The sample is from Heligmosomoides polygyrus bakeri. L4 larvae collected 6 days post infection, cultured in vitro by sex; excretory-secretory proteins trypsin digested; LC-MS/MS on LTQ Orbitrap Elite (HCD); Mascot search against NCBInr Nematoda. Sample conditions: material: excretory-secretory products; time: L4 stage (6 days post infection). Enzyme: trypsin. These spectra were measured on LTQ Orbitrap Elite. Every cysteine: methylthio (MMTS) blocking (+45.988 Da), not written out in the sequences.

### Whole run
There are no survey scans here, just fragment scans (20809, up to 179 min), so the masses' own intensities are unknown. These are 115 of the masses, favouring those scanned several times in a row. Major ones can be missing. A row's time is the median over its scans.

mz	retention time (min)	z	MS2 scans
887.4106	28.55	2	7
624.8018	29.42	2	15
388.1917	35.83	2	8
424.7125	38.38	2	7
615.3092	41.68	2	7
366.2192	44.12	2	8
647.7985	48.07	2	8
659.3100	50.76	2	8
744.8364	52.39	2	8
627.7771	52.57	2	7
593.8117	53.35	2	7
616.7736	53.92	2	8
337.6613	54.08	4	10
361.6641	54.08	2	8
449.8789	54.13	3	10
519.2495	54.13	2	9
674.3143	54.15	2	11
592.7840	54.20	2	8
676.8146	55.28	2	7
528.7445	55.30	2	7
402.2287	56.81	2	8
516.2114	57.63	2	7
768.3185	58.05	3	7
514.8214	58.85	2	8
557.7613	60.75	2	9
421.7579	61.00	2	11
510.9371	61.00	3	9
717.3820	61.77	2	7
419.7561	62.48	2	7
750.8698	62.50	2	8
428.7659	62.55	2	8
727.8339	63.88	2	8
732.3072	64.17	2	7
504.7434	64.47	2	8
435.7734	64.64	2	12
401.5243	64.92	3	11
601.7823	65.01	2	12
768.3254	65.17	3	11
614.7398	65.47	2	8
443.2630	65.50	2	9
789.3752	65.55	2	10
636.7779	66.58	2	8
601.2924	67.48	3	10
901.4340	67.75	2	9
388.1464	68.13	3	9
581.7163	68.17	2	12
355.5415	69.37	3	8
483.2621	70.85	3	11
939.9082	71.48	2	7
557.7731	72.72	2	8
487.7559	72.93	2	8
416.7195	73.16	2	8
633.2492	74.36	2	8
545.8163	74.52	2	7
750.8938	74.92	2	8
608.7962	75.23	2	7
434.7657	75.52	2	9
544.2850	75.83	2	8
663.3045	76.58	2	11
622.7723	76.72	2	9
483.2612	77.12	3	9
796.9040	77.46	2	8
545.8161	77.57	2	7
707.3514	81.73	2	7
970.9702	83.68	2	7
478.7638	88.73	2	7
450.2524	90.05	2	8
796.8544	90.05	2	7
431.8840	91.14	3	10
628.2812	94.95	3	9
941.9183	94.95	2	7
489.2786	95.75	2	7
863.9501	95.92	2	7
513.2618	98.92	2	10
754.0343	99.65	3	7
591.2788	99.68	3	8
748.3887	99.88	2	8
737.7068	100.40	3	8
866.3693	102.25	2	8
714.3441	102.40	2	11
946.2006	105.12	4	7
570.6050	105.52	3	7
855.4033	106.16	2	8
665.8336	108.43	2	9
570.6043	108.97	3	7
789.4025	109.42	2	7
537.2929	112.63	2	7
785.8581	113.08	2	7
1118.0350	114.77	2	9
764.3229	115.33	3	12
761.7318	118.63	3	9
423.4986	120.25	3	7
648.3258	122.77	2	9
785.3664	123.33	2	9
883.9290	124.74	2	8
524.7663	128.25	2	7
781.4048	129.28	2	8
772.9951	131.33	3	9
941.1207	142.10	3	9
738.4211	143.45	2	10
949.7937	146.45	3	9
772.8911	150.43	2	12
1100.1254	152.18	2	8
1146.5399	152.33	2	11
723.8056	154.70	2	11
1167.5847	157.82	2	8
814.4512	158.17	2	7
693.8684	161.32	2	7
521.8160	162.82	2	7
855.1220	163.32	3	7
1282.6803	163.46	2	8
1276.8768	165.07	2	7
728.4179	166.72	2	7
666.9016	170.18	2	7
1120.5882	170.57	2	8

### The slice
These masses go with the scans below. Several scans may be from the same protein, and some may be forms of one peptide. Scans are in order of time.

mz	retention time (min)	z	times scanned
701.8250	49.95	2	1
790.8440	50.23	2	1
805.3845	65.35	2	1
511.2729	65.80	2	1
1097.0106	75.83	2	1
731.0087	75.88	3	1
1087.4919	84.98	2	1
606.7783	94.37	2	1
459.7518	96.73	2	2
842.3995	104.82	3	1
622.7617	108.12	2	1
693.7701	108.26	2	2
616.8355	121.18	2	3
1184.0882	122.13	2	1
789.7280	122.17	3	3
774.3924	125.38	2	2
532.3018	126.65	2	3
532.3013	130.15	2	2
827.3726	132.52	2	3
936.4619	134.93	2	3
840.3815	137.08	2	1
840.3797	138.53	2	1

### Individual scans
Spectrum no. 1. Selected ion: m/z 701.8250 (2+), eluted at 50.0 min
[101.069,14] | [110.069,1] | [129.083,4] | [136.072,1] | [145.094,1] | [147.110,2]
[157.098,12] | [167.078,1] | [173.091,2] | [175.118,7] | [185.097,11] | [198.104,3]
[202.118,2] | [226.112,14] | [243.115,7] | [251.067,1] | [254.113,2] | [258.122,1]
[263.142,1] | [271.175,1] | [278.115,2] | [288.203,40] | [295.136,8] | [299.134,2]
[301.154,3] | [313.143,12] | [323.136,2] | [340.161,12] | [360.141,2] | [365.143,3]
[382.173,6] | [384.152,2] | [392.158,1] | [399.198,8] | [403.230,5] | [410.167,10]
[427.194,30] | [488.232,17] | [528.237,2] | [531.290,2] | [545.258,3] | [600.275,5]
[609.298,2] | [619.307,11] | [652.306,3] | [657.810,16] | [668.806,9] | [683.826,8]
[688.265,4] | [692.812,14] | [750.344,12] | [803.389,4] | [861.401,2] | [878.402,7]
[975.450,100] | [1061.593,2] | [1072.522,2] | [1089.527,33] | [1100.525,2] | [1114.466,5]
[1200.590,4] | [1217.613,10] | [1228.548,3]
Call: FFIDEMESDLR at M+1 [0.98]
Peak identities:
288.203  y2
692.812  precursor-NH3++
750.344  y6
619.307  y5
175.118  y1
403.230  y3
301.154  y5-H2O++
652.306  b5
271.175  y2-NH3

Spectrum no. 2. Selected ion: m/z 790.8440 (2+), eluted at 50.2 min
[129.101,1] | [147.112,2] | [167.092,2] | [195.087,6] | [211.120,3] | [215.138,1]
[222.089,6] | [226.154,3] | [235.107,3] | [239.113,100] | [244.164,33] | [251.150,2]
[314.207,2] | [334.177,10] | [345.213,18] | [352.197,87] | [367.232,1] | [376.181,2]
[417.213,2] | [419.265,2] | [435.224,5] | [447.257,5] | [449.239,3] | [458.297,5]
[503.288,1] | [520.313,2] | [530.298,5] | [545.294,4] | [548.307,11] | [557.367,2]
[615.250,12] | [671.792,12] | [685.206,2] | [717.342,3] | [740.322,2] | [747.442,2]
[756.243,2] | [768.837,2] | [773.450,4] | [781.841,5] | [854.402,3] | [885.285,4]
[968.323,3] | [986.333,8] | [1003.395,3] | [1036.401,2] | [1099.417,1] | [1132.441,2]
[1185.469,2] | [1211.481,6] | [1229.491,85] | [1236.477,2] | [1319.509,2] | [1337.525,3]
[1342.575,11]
Call: THIPECHGDAETPK [0.99]
Peak identities:
239.113  b2
352.197  b3
1229.491  y11
244.164  y2
345.213  y3
671.792  y12++
615.250  y11++
1342.575  y12
195.087  internal HG
1211.481  y11-H2O
781.841  precursor-H2O++
545.294  y5
1337.525  b12
717.342  y7
226.154  y2-H2O
211.120  a2
1003.395  y9
854.402  y8
740.322  y13++
1236.477  b11
685.206  internal PECHGD
147.112  y1
1319.509  b12-H2O
1132.441  y10
251.150  internal HI
1036.401  b9
167.092  internal HG-CO
129.101  y1-H2O

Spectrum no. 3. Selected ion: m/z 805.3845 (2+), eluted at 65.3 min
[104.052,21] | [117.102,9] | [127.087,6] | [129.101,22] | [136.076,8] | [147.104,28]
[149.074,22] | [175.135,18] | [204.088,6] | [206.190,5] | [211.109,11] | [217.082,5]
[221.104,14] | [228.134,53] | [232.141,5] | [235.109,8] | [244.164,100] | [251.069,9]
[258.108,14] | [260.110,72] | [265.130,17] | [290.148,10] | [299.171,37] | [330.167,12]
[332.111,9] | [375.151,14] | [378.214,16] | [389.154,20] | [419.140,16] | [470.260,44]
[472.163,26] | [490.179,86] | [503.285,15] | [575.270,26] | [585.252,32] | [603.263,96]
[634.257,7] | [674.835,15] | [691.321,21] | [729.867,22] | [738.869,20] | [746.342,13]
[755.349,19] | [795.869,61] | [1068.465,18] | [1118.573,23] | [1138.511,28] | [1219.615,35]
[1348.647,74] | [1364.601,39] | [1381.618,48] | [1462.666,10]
Call: MQETDEYKLPEPK at M+2 [0.99]
Peak identities:
244.164  y2
1348.647  y11
260.110  b2
795.869  precursor-NH3++
470.260  y4
1364.601  b11
1219.615  y10
1138.511  b9
1118.573  y9
729.867  y12-H2O++
129.101  y1-H2O
104.052  imm. M
738.869  y12++
389.154  b3
674.835  y11++
258.108  internal QE
136.076  imm. Y
217.082  internal TD

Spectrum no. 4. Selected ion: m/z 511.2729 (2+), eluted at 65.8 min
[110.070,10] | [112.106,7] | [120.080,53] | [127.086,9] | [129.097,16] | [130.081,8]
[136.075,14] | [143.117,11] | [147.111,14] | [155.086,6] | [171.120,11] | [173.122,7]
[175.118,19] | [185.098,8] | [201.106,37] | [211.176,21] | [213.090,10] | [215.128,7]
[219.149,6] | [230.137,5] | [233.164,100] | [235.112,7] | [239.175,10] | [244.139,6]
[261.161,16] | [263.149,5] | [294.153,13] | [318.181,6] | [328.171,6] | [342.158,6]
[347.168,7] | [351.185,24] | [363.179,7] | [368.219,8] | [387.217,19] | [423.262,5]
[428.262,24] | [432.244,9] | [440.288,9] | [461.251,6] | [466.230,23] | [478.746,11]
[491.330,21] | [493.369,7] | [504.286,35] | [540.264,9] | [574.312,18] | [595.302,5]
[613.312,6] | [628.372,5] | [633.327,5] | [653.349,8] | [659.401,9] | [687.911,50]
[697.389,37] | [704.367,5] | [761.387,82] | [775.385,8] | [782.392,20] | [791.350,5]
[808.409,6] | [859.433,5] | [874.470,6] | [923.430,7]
Call: FIGAEPLM[Oxidation]K [0.99]
Peak identities:
233.164  a2
761.387  y7
120.080  imm. F
697.389  y7-CH4SO
504.286  y4
261.161  b2
147.111  y1
294.153  y2
440.288  y4-CH4SO
318.181  b3
874.470  y8
704.367  y6
633.327  y5

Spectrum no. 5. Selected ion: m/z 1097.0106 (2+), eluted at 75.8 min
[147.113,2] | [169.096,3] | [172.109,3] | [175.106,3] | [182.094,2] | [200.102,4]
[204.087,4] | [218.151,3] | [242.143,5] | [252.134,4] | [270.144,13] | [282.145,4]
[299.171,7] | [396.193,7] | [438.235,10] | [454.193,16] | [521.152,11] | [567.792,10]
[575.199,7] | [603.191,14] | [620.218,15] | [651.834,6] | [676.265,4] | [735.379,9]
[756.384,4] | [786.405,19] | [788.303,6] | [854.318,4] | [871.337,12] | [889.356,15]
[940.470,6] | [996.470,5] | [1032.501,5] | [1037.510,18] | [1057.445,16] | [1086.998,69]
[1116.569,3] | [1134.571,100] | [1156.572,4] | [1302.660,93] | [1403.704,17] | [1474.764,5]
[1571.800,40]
Call: QAVDGCPATPAPPPSHGMNVAK at M+2 [0.99]
Peak identities:
1134.571  y11
1302.660  y13
1086.998  precursor-H2O++
1571.800  y16
786.405  y16++
1037.510  y10
1403.704  y14
454.193  b5-NH3
1057.445  b11
889.356  b9
620.218  b6
603.191  b6-NH3
270.144  internal PAT
871.337  b9-H2O
567.792  y11++
438.235  internal PATPA
299.171  b3
396.193  b4-H2O
788.303  b8
940.470  y9
651.834  y13++
996.470  y20++
1474.764  y15
756.384  y7
252.134  internal PAT-H2O
200.102  b2
282.145  b3-NH3
169.096  internal PA
1116.569  y11-H2O
218.151  y2
172.109  a2
147.113  y1
182.094  b2-H2O

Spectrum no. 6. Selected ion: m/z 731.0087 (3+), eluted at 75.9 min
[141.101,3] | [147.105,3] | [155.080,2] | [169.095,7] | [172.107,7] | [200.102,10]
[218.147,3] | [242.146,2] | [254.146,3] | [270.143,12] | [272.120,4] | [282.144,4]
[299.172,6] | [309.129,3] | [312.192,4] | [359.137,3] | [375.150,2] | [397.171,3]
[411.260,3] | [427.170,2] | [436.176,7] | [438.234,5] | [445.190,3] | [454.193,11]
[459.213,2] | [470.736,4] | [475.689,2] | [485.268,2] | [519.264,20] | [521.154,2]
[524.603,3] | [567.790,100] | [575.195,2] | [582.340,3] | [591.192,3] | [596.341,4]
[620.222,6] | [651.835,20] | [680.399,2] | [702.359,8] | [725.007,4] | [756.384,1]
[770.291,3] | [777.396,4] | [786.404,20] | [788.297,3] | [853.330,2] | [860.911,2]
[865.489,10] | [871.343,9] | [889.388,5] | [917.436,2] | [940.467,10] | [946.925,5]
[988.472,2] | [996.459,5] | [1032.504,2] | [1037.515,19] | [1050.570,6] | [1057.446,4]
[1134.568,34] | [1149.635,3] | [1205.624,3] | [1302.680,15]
Call: QAVDGCPATPAPPPSHGMNVAK [0.99]
Peak identities:
567.790  y11++
1134.568  y11
519.264  y10++
786.404  y16++
651.835  y13++
1037.515  y10
1302.680  y13
270.143  internal PAT
454.193  b5-NH3
200.102  b2
940.467  y9
871.343  b9-H2O
702.359  y14++
169.095  internal PA
172.107  a2
299.172  b3
620.222  b6
996.459  y20++
438.234  internal PATPA
946.925  y19++
282.144  b3-NH3
777.396  y16-H2O++
470.736  y9++
1057.446  b11
725.007  precursor-H2O+++
788.297  b8
770.291  b8-H2O
397.171  b4-NH3
141.101  internal PA-CO
1205.624  y12
218.147  y2
860.911  y17++
756.384  y7

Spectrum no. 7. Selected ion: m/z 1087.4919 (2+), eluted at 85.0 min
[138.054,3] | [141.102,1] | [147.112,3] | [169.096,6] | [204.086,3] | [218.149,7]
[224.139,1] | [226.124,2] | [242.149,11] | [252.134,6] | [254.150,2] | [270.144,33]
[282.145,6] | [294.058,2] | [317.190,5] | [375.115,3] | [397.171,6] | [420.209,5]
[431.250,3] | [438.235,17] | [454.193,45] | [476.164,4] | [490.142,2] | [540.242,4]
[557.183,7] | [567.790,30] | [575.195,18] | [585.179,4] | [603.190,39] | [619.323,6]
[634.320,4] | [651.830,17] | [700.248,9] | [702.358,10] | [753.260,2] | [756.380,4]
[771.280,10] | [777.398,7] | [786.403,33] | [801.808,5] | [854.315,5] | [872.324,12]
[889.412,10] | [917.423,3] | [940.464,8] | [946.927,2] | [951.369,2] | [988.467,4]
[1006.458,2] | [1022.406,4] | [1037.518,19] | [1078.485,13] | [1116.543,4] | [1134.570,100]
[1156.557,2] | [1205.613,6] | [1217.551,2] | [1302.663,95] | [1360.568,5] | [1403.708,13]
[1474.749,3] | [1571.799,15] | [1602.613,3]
Against scan 6, the neutral mass is about 17.04 Da lighter. Shared peaks include that scan's y11, y11++, y12, y13, y13++, y14++, y16++ and y19++. Moved by the same mass: scan 6's b3 to 282.145, b6 to 603.190, b8 to 771.280.
Call: [Gln->pyro-Glu]-QAVDGCPATPAPPPSHGMNVAK [0.99]
Peak identities:
1134.570  y11
1302.663  y13
454.193  b5
603.190  b6
786.403  y16++
270.144  internal PAT
567.790  y11++
1037.518  y10
575.195  a6
651.830  y13++
438.235  internal PATPA
1571.799  y16
1403.708  y14
1078.485  precursor-H2O++
872.324  b9
771.280  b8
702.358  y14++
889.412  y18++
700.248  b7
940.464  y9
777.398  y16-H2O++
218.149  y2
1205.613  y12
169.096  internal PA
252.134  internal PAT-H2O
282.145  b3
397.171  b4
619.323  y6
854.315  b9-H2O
1022.406  b11-H2O
585.179  b6-H2O
756.380  y7
1474.749  y15
147.112  y1
375.115  internal GCPA
946.927  y19++
254.150  a3
951.369  b10-H2O
141.102  internal PA-CO

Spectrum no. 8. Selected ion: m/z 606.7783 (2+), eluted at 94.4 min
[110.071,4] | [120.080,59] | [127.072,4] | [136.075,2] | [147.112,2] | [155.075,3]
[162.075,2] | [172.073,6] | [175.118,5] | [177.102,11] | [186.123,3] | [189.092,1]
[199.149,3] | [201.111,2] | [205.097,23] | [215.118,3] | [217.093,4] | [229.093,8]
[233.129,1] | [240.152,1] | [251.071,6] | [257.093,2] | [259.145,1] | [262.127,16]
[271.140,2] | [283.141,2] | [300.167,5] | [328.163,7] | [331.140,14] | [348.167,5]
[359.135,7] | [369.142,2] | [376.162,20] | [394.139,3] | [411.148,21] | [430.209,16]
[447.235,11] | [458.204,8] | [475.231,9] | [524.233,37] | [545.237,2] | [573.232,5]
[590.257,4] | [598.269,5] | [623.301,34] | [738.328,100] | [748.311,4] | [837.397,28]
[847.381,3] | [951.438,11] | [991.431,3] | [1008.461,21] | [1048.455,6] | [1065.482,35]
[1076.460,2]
Call: FGGNVDVICSR [0.99]
Peak identities:
738.328  y6
120.080  imm. F
524.233  y4
1065.482  y10
623.301  y5
837.397  y7
205.097  b2
411.148  y3
1008.461  y9
376.162  b4
447.235  a5
951.438  y8
177.102  a2
475.231  b5
458.204  b5-NH3
229.093  internal GGN
359.135  b4-NH3
328.163  internal GGNV
172.073  internal GN
1048.455  y10-NH3
348.167  a4
573.232  b6-NH3
175.118  y1
598.269  precursor-NH3++
590.257  b6
991.431  y9-NH3
271.140  internal GNV

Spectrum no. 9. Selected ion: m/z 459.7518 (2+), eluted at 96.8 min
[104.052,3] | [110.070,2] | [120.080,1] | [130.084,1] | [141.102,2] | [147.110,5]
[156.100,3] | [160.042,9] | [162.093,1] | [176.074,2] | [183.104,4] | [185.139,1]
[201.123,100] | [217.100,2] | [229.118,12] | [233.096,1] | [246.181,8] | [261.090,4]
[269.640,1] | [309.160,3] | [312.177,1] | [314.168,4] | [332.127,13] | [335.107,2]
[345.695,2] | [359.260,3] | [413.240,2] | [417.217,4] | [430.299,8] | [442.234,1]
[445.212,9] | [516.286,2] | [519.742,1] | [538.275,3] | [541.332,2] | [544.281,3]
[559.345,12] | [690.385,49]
Call: DIMEALVK [0.95]
Peak identities:
201.123  a2
690.385  y6
332.127  internal MEA
559.345  y5
229.118  b2
445.212  internal IMEA
430.299  y4
246.181  y2
147.110  y1
261.090  internal ME
314.168  internal EAL
359.260  y3
104.052  imm. M
345.695  y6++
413.240  internal EALV
541.332  y5-H2O
130.084  y1-NH3
233.096  internal ME-CO

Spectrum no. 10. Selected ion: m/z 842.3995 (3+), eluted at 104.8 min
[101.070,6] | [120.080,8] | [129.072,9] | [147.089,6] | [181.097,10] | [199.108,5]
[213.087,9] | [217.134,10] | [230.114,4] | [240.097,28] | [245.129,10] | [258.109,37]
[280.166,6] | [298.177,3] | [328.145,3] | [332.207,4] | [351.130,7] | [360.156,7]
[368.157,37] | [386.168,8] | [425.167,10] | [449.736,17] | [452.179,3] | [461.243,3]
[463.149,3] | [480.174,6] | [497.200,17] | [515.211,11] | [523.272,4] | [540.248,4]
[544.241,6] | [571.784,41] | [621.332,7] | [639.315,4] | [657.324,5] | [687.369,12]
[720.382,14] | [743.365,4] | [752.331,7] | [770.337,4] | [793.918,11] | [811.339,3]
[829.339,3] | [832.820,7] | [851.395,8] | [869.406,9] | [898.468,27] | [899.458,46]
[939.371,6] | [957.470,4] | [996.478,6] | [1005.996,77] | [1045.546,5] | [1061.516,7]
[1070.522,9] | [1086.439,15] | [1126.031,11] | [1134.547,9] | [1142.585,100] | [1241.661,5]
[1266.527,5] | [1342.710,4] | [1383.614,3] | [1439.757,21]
Call: EQQEPDPDFPTVPFPNPEEGKK [0.99]
Peak identities:
1142.585  y10
1005.996  y18++
368.157  b3-H2O
258.109  b2
240.097  b2-H2O
898.468  y8
1439.757  y13
449.736  y8++
497.200  b4-H2O
1086.439  b9
720.382  y13++
687.369  y6
515.211  b4
793.918  y14++
1126.031  y20-NH3++
181.097  internal PT-H2O
425.167  internal PDPD
217.134  internal FP-CO
245.129  internal FP
1070.522  y19++
1134.547  y20++
213.087  internal PD
386.168  b3
120.080  imm. F
1061.516  y19-H2O++
621.332  y11++
360.156  internal PDF
939.371  b8
101.070  imm. Q
280.166  internal PTV-H2O
1266.527  b11-H2O
657.324  internal PDFPTV
1241.661  y11
199.108  internal PT
523.272  y9++
230.114  a2
1342.710  y12
957.470  y17++
1383.614  b12
298.177  internal PTV

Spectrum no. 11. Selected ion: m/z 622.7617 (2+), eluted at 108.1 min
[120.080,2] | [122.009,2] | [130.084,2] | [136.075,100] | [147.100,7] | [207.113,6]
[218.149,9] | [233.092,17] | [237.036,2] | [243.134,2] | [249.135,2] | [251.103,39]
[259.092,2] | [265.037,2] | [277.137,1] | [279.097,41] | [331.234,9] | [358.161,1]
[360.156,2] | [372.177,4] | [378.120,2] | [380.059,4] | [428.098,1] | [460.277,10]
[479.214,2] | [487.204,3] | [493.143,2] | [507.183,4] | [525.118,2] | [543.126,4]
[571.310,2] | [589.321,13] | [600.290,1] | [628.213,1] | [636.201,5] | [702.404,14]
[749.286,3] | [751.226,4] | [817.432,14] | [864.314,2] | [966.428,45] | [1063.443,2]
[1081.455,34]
Call: YDCDLEELAK [0.99]
Peak identities:
136.075  imm. Y
966.428  y8
279.097  b2
251.103  a2
1081.455  y9
702.404  y6
817.432  y7
589.321  y5
460.277  y4
218.149  y2
331.234  y3
543.126  b4
372.177  internal LEE
380.059  internal DCD
487.204  internal DLEE
1063.443  y9-H2O
571.310  y5-H2O
493.143  internal DCDL
259.092  internal EE
243.134  internal LE
428.098  b3
358.161  internal DLE

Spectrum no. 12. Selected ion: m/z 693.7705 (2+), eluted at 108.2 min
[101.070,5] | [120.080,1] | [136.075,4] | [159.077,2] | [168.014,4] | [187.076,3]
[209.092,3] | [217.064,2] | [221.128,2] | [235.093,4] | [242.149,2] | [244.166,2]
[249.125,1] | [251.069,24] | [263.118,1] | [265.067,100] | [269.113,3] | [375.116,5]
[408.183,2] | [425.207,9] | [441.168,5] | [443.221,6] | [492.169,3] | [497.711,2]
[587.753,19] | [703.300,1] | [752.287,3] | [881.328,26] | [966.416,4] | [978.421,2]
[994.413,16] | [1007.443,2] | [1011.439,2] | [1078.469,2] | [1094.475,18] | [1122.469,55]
Call: DACRPYEIQPC [0.99]
Peak identities:
265.067  y2
1122.469  b9
881.328  b7
1094.475  a9
994.413  b8
101.070  imm. Q
441.168  b7++
375.116  y3-H2O
966.416  a8
136.075  imm. Y
168.014  y1
492.169  b4
752.287  b6
242.149  internal IQ
159.077  a2
497.711  b8++

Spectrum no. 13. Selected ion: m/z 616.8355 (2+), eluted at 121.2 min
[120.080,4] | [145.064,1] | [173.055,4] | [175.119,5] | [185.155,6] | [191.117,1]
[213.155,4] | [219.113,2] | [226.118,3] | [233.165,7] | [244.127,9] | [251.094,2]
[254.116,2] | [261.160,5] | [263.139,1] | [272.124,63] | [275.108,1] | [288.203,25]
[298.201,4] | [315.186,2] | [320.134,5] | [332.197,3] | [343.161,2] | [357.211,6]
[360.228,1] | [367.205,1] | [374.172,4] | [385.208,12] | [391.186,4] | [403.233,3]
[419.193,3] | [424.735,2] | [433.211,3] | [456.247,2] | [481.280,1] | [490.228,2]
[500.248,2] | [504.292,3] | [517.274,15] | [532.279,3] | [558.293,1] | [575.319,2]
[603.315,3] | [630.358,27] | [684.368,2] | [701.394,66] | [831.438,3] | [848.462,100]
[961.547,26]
Call: GDVLFAINDLR [0.99]
Peak identities:
848.462  y7
701.394  y6
272.124  b3
630.358  y5
961.547  y8
288.203  y2
517.274  y4
385.208  b4
244.127  a3
233.165  internal LF-CO
357.211  a4
261.160  internal LF
175.119  y1
120.080  imm. F
173.055  b2
332.197  internal LFA
831.438  y7-NH3
403.233  y3
532.279  b5
603.315  b6
343.161  internal IND
219.113  internal FA
456.247  internal INDL
424.735  y7++
500.248  y4-NH3
575.319  a6
684.368  y6-NH3
254.116  b3-H2O
360.228  internal VLF
481.280  y8++
191.117  internal FA-CO

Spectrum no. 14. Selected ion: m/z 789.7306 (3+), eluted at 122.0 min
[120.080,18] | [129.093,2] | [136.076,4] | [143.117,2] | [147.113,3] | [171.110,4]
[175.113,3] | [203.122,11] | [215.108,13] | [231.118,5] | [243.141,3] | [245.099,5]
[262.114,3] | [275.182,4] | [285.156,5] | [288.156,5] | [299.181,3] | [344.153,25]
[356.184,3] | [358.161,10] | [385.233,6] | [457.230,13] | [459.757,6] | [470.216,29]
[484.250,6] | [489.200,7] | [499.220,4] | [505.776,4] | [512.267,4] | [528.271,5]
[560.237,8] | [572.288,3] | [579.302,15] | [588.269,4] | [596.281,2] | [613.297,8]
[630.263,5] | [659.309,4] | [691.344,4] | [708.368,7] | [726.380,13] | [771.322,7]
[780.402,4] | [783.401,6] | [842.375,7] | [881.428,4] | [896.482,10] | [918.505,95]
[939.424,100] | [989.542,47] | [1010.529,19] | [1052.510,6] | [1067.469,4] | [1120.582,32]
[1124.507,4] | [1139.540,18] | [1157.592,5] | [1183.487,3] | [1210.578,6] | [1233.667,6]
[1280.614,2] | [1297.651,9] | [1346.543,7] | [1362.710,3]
Call: VAQGQEIGLNFASLPASNEMYK [0.90]
Peak identities:
939.424  y8
470.216  y8++
1010.529  b10
1139.540  y10
120.080  imm. F
726.380  b7
896.482  b9
1297.651  b13-H2O
613.297  b6
708.368  b7-H2O
842.375  y7
1210.578  y11
1052.510  y9
783.401  b8
484.250  b5
285.156  internal GLN
1157.592  b11
136.076  imm. Y
171.110  b2
147.113  y1
143.117  a2

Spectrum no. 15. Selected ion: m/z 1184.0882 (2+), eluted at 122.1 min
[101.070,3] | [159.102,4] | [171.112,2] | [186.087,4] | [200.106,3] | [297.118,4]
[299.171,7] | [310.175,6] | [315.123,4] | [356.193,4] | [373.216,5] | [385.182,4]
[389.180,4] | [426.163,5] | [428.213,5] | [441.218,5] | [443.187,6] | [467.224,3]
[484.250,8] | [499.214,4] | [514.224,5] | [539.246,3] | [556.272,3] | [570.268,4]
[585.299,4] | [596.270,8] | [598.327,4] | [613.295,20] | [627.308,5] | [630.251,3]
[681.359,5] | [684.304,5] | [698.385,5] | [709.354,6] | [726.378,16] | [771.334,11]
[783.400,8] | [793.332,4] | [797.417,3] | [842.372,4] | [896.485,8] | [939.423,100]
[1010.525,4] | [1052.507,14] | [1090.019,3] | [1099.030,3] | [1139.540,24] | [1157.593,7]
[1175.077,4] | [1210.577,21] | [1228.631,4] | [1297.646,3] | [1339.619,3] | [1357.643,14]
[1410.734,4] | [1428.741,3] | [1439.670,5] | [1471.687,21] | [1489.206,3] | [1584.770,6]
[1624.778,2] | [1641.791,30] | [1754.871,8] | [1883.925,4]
The same neutral mass as scan 14, at another charge and at about the same time. Recurring here: that scan's b9, b10, b11, y7, y8, y9, y10 and y11.
Call: VAQGQEIGLNFASLPASNEMYK [0.99]
Peak identities:
939.423  y8
1641.791  y15
1139.540  y10
1471.687  y13
1210.577  y11
613.295  b6
726.378  b7
1052.507  y9
1357.643  y12
771.334  y6
484.250  b5
1754.871  y16
896.485  b9
783.400  b8
596.270  b6-NH3
299.171  b3
1157.593  b11
709.354  b7-NH3
1584.770  y14
310.175  y2
443.187  internal QGQE
684.304  y5
441.218  y3
428.213  internal GQEI
698.385  a7
356.193  b4
1010.525  b10
1883.925  y17
385.182  internal AQGQ
842.372  y7
1175.077  precursor-H2O++
499.214  internal PASNE
186.087  internal QG
1410.734  b14-H2O
1228.631  b12
585.299  a6
101.070  imm. Q
1090.019  y20-H2O++
630.251  internal PASNEM
467.224  b5-NH3
1297.646  b13-H2O
1099.030  y20++
1428.741  b14
1624.778  y15-NH3
171.112  b2

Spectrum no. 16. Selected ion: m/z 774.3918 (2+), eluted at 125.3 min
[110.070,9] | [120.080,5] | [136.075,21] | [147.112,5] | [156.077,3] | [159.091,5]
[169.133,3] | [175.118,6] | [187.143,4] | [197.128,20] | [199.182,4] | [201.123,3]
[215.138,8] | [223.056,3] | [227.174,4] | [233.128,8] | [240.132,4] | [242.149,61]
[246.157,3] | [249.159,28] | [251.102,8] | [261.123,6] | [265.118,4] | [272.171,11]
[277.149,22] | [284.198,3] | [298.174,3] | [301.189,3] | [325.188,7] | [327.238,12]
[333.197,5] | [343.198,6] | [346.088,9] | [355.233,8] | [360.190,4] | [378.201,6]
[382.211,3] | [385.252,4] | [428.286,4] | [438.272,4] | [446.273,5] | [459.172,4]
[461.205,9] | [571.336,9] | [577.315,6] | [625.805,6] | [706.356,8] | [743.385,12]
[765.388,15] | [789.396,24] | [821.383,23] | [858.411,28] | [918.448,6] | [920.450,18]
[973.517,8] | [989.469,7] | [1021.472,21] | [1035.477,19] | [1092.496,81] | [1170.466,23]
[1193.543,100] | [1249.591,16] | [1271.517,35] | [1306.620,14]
Call: AGLLTGDVDEMLSAR [0.99]
Peak identities:
1193.543  y11
1092.496  y10
242.149  b3
821.383  y7
197.128  internal LT-H2O
1035.477  y9
920.450  y8
765.388  precursor-H2O++
1306.620  y12
327.238  a4
461.205  internal EMLS
355.233  b4
706.356  y6
215.138  internal LT
175.118  y1
577.315  y5
446.273  y4
438.272  b5-H2O
199.182  internal LL-CO
227.174  internal LL
459.172  internal DVDE
187.143  internal LT-CO
246.157  y2
201.123  internal LS
284.198  internal GLL

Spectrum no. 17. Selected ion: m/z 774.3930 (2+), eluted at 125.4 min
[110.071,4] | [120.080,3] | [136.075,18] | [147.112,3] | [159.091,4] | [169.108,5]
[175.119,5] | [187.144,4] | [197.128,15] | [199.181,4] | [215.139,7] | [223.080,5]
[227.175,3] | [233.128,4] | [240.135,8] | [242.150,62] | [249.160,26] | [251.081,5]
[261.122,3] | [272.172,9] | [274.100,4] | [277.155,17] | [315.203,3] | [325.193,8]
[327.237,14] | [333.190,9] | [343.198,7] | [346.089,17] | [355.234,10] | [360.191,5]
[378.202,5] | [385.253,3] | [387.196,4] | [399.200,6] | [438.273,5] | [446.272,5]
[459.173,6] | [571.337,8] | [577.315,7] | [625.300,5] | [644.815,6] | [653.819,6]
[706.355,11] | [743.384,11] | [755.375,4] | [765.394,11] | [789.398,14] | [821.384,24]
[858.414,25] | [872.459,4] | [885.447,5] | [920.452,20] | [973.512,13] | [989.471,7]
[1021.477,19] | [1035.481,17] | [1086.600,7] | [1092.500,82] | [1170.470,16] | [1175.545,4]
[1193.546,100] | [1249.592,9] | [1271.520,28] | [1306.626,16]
The same precursor as scan 16 and at about the same time. Shared peaks include scan 16's y5, y6, y7, y8, y9, y10, y11 and y12.
Call: AGLLTGDVDEMLSAR [0.99]
Peak identities:
1193.546  y11
1092.500  y10
242.150  b3
821.384  y7
920.452  y8
1035.481  y9
1306.626  y12
197.128  internal LT-H2O
327.237  a4
706.355  y6
355.234  b4
333.190  y3
215.139  internal LT
577.315  y5
644.815  y12-H2O++
653.819  y12++
459.173  internal DVDE
438.273  b5-H2O
446.272  y4
175.119  y1
199.181  internal LL-CO
187.144  internal LT-CO
1175.545  y11-H2O
227.175  internal LL

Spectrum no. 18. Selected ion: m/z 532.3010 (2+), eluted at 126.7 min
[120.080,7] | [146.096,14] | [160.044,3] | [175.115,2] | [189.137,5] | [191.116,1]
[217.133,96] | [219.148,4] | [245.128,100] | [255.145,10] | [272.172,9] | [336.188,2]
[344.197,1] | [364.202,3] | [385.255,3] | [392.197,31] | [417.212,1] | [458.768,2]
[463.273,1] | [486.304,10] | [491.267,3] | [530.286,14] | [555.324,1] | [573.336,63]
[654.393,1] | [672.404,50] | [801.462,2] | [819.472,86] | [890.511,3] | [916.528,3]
Call: FPVFVIARD [0.95]
Peak identities:
245.128  b2
217.133  a2
819.472  y7
573.336  y5
120.080  imm. F
491.267  b4
916.528  y8
801.462  y7-H2O
458.768  y8++
463.273  a4
344.197  b3
555.324  y5-H2O

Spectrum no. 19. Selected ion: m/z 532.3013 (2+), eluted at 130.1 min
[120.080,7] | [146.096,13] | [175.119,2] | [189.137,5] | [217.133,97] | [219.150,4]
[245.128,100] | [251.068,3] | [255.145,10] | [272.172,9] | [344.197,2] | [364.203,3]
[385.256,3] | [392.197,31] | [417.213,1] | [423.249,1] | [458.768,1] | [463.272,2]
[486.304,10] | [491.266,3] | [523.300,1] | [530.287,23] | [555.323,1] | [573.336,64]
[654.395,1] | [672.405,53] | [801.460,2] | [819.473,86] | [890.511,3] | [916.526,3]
The same precursor as scan 18, but 3 min later. The peaks in common include that scan's b2, b3, b4, y5, y7, y8 and y8++.
Call: FPVFVIARD [0.95]
Peak identities:
245.128  b2
217.133  a2
819.473  y7
573.336  y5
120.080  imm. F
491.266  b4
916.526  y8
801.460  y7-H2O
463.272  a4
344.197  b3
458.768  y8++
523.300  precursor-H2O++
555.323  y5-H2O

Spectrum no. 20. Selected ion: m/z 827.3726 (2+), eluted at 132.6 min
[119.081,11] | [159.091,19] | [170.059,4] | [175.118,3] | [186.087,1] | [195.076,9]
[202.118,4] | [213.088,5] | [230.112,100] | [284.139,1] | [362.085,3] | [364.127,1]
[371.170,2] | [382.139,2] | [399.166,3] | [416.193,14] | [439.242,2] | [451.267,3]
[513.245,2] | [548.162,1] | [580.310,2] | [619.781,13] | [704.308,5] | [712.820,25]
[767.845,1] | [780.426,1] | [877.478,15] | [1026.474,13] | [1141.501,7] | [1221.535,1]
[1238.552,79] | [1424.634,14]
Call: TQWPDCPSLEYIR [0.99]
Peak identities:
230.112  b2
1238.552  y10
712.820  y11++
159.091  imm. W
877.478  y7
1424.634  y11
416.193  b3
1026.474  y8
619.781  y10++
1141.501  y9
704.308  y11-NH3++
213.088  b2-NH3
202.118  a2
399.166  b3-NH3
451.267  y3
175.118  y1
362.085  internal PDC
580.310  y4
439.242  y7++
513.245  b4
780.426  y6
1221.535  y10-NH3
284.139  internal WP
548.162  internal WPDC
767.845  y12-H2O++

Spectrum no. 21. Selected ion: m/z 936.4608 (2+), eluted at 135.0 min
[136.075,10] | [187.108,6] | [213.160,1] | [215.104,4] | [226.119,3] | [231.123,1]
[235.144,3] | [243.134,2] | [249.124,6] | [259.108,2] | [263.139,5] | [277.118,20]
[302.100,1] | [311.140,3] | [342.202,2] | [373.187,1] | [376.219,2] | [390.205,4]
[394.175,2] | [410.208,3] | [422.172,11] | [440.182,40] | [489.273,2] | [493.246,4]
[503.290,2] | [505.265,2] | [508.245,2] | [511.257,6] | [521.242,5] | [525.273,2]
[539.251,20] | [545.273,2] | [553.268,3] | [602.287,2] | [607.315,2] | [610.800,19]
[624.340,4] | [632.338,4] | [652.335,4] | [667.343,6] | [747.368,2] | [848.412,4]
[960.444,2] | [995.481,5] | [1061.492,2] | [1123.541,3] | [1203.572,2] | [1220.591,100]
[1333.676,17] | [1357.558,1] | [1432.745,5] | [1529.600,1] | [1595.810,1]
Call: EFYVLPQFTDELQSR [0.99]
Peak identities:
1220.591  y10
440.182  b3
539.251  b4
277.118  b2
610.800  y10++
1333.676  y11
422.172  b3-H2O
136.075  imm. Y
667.343  y11++
511.257  a4
249.124  a2
995.481  y8
1432.745  y12
521.242  b4-H2O
263.139  internal YV
848.412  y7
652.335  b5
632.338  y5
624.340  a5
235.144  internal YV-CO
410.208  internal FYV
226.119  internal PQ
553.268  y9-H2O++
311.140  internal FY
1123.541  y9
1203.572  y10-NH3
259.108  b2-H2O
503.290  y4
602.287  y10-NH3++
243.134  internal EL
747.368  y6
373.187  y3-NH3
213.160  internal VL
1595.810  y13

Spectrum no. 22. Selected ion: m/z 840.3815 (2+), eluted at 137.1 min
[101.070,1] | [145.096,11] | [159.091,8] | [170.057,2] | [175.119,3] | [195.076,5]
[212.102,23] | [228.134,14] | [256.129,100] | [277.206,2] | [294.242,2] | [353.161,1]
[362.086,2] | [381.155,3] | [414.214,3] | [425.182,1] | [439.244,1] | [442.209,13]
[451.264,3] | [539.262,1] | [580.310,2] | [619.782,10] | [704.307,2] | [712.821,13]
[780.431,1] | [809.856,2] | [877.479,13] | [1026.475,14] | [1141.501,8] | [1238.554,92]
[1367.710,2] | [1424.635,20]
Against scan 20, this peptide measures about 26.02 Da heavier. The peaks in common include that scan's y7, y7++, y8, y9, y10, y10++, y11 and y11++. Moved by the same mass: scan 20's b2 to 256.129, b3 to 442.209, b4 to 539.262.
Call: [Delta:H(2)C(2)]-TQWPDCPSLEYIR [0.65] or something unlisted [0.35]
Peak identities:
256.129  b2
1238.554  y10
1424.635  y11
228.134  a2
1026.475  y8
442.209  b3
712.821  y11++
877.479  y7
619.782  y10++
159.091  imm. W
1141.501  y9
451.264  y3
414.214  a3
175.119  y1
704.307  y11-NH3++
362.086  internal PDC
580.310  y4
780.431  y6
101.070  imm. Q
425.182  b3-NH3
439.244  y7++
539.262  b4

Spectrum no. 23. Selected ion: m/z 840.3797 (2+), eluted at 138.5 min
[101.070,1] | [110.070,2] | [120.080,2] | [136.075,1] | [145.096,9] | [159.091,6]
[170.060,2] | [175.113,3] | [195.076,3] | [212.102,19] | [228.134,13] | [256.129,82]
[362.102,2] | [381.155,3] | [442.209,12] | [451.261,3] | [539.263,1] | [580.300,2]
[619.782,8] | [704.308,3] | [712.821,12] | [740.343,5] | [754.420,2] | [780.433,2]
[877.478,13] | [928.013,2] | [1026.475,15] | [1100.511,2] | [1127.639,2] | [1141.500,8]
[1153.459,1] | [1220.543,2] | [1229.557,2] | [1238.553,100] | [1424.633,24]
Relative to scan 20, the neutral mass is about 26.01 Da heavier. The peaks in common include scan 20's y6, y7, y8, y9, y10, y10++, y11 and y11++. Moved by the same mass: that scan's b2 to 256.129, b3 to 442.209, b4 to 539.263.
Call: [Delta:H(2)C(2)]-TQWPDCPSLEYIR [0.70] or something unlisted [0.30]
Peak identities:
1238.553  y10
256.129  b2
1424.633  y11
1026.475  y8
877.478  y7
228.134  a2
442.209  b3
712.821  y11++
1141.500  y9
619.782  y10++
159.091  imm. W
704.308  y11-NH3++
1220.543  y10-H2O
780.433  y6
101.070  imm. Q
136.075  imm. Y
539.263  b4

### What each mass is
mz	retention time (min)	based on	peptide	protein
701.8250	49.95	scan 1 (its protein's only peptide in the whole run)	FFIDEMESDLR at M+1	Uncharacterized protein (A0A183GEP0) (rests on one peptide)
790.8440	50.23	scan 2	THIPECHGDAETPK	Pept_C1 domain-containing protein (A0A183GN22)
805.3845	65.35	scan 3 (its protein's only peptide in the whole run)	MQETDEYKLPEPK at M+2	Surface protein (A0A183FHR4) (rests on one peptide)
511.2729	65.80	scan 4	FIGAEPLM[Oxidation]K	Peptidase A1 domain-containing protein (A0A183G8F2)
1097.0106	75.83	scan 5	QAVDGCPATPAPPPSHGMNVAK at M+2	SCP domain-containing protein (A0A3P7XCT8)
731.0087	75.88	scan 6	QAVDGCPATPAPPPSHGMNVAK	SCP domain-containing protein (A0A3P7XCT8)
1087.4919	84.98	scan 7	[Gln->pyro-Glu]-QAVDGCPATPAPPPSHGMNVAK	SCP domain-containing protein (A0A3P7XCT8)
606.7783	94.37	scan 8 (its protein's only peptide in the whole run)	FGGNVDVICSR	Ground-like domain-containing protein (A0A183FWG9) (rests on one peptide)
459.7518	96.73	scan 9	DIMEALVK	Peptidase_M13_N domain-containing protein (A0A183GFK3)
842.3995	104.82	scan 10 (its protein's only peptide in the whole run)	EQQEPDPDFPTVPFPNPEEGKK	PGM_PMM_III domain-containing protein (A0A183F5T6) (rests on one peptide)
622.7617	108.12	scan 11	YDCDLEELAK	SCP domain-containing protein (A0A3P7XCT8)
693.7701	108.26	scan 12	DACRPYEIQPC	Pept_C1 domain-containing protein (A0A183GN22)
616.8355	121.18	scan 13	GDVLFAINDLR	SCP domain-containing protein (A0A3P7XCT8)
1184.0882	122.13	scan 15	VAQGQEIGLNFASLPASNEMYK	SCP domain-containing protein (A0A3P7XCT8)
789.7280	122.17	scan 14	VAQGQEIGLNFASLPASNEMYK	SCP domain-containing protein (A0A3P7XCT8)
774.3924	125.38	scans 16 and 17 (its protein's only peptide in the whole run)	AGLLTGDVDEMLSAR	Peptidase M24 domain-containing protein (A0A3P8DLQ0) (rests on one peptide)
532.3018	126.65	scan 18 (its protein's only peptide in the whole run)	FPVFVIARD	Lipocln_cytosolic_FA-bd_dom domain-containing protein (A0A183GUK3) (rests on one peptide)
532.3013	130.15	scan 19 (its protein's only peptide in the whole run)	FPVFVIARD	Lipocln_cytosolic_FA-bd_dom domain-containing protein (A0A183GUK3) (rests on one peptide)
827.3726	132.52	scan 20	TQWPDCPSLEYIR	Pept_C1 domain-containing protein (A0A183GN22)
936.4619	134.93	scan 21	EFYVLPQFTDELQSR	Peptidase_M13_N domain-containing protein (A0A183GFK3)
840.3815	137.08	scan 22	[Delta:H(2)C(2)]-TQWPDCPSLEYIR (uncertain)	Pept_C1 domain-containing protein (A0A183GN22), if the peptide is right
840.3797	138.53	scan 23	[Delta:H(2)C(2)]-TQWPDCPSLEYIR (uncertain)	Pept_C1 domain-containing protein (A0A183GN22), if the peptide is right

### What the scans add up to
- Scans 2, 12 and 20: 3 peptides of Pept_C1 domain-containing protein (HPBE_LOCUS24091, A0A183GN22). These scans cover residues 103-115, 229-239 and 246-259 of its 328 residues. Scans 22 and 23 may belong here too.
- Scans 5, 6, 7, 11, 13, 14 and 15: 4 peptides of SCP domain-containing protein (HPBE_LOCUS7372, A0A3P7XCT8). These scans cover residues 41-51, 54-75 and 78-109 of its 289 residues.
- Scans 9 and 21: 2 peptides of Peptidase_M13_N domain-containing protein (HPBE_LOCUS21180, A0A183GFK3). These scans cover residues 4-18 and 24-31 of its 186 residues.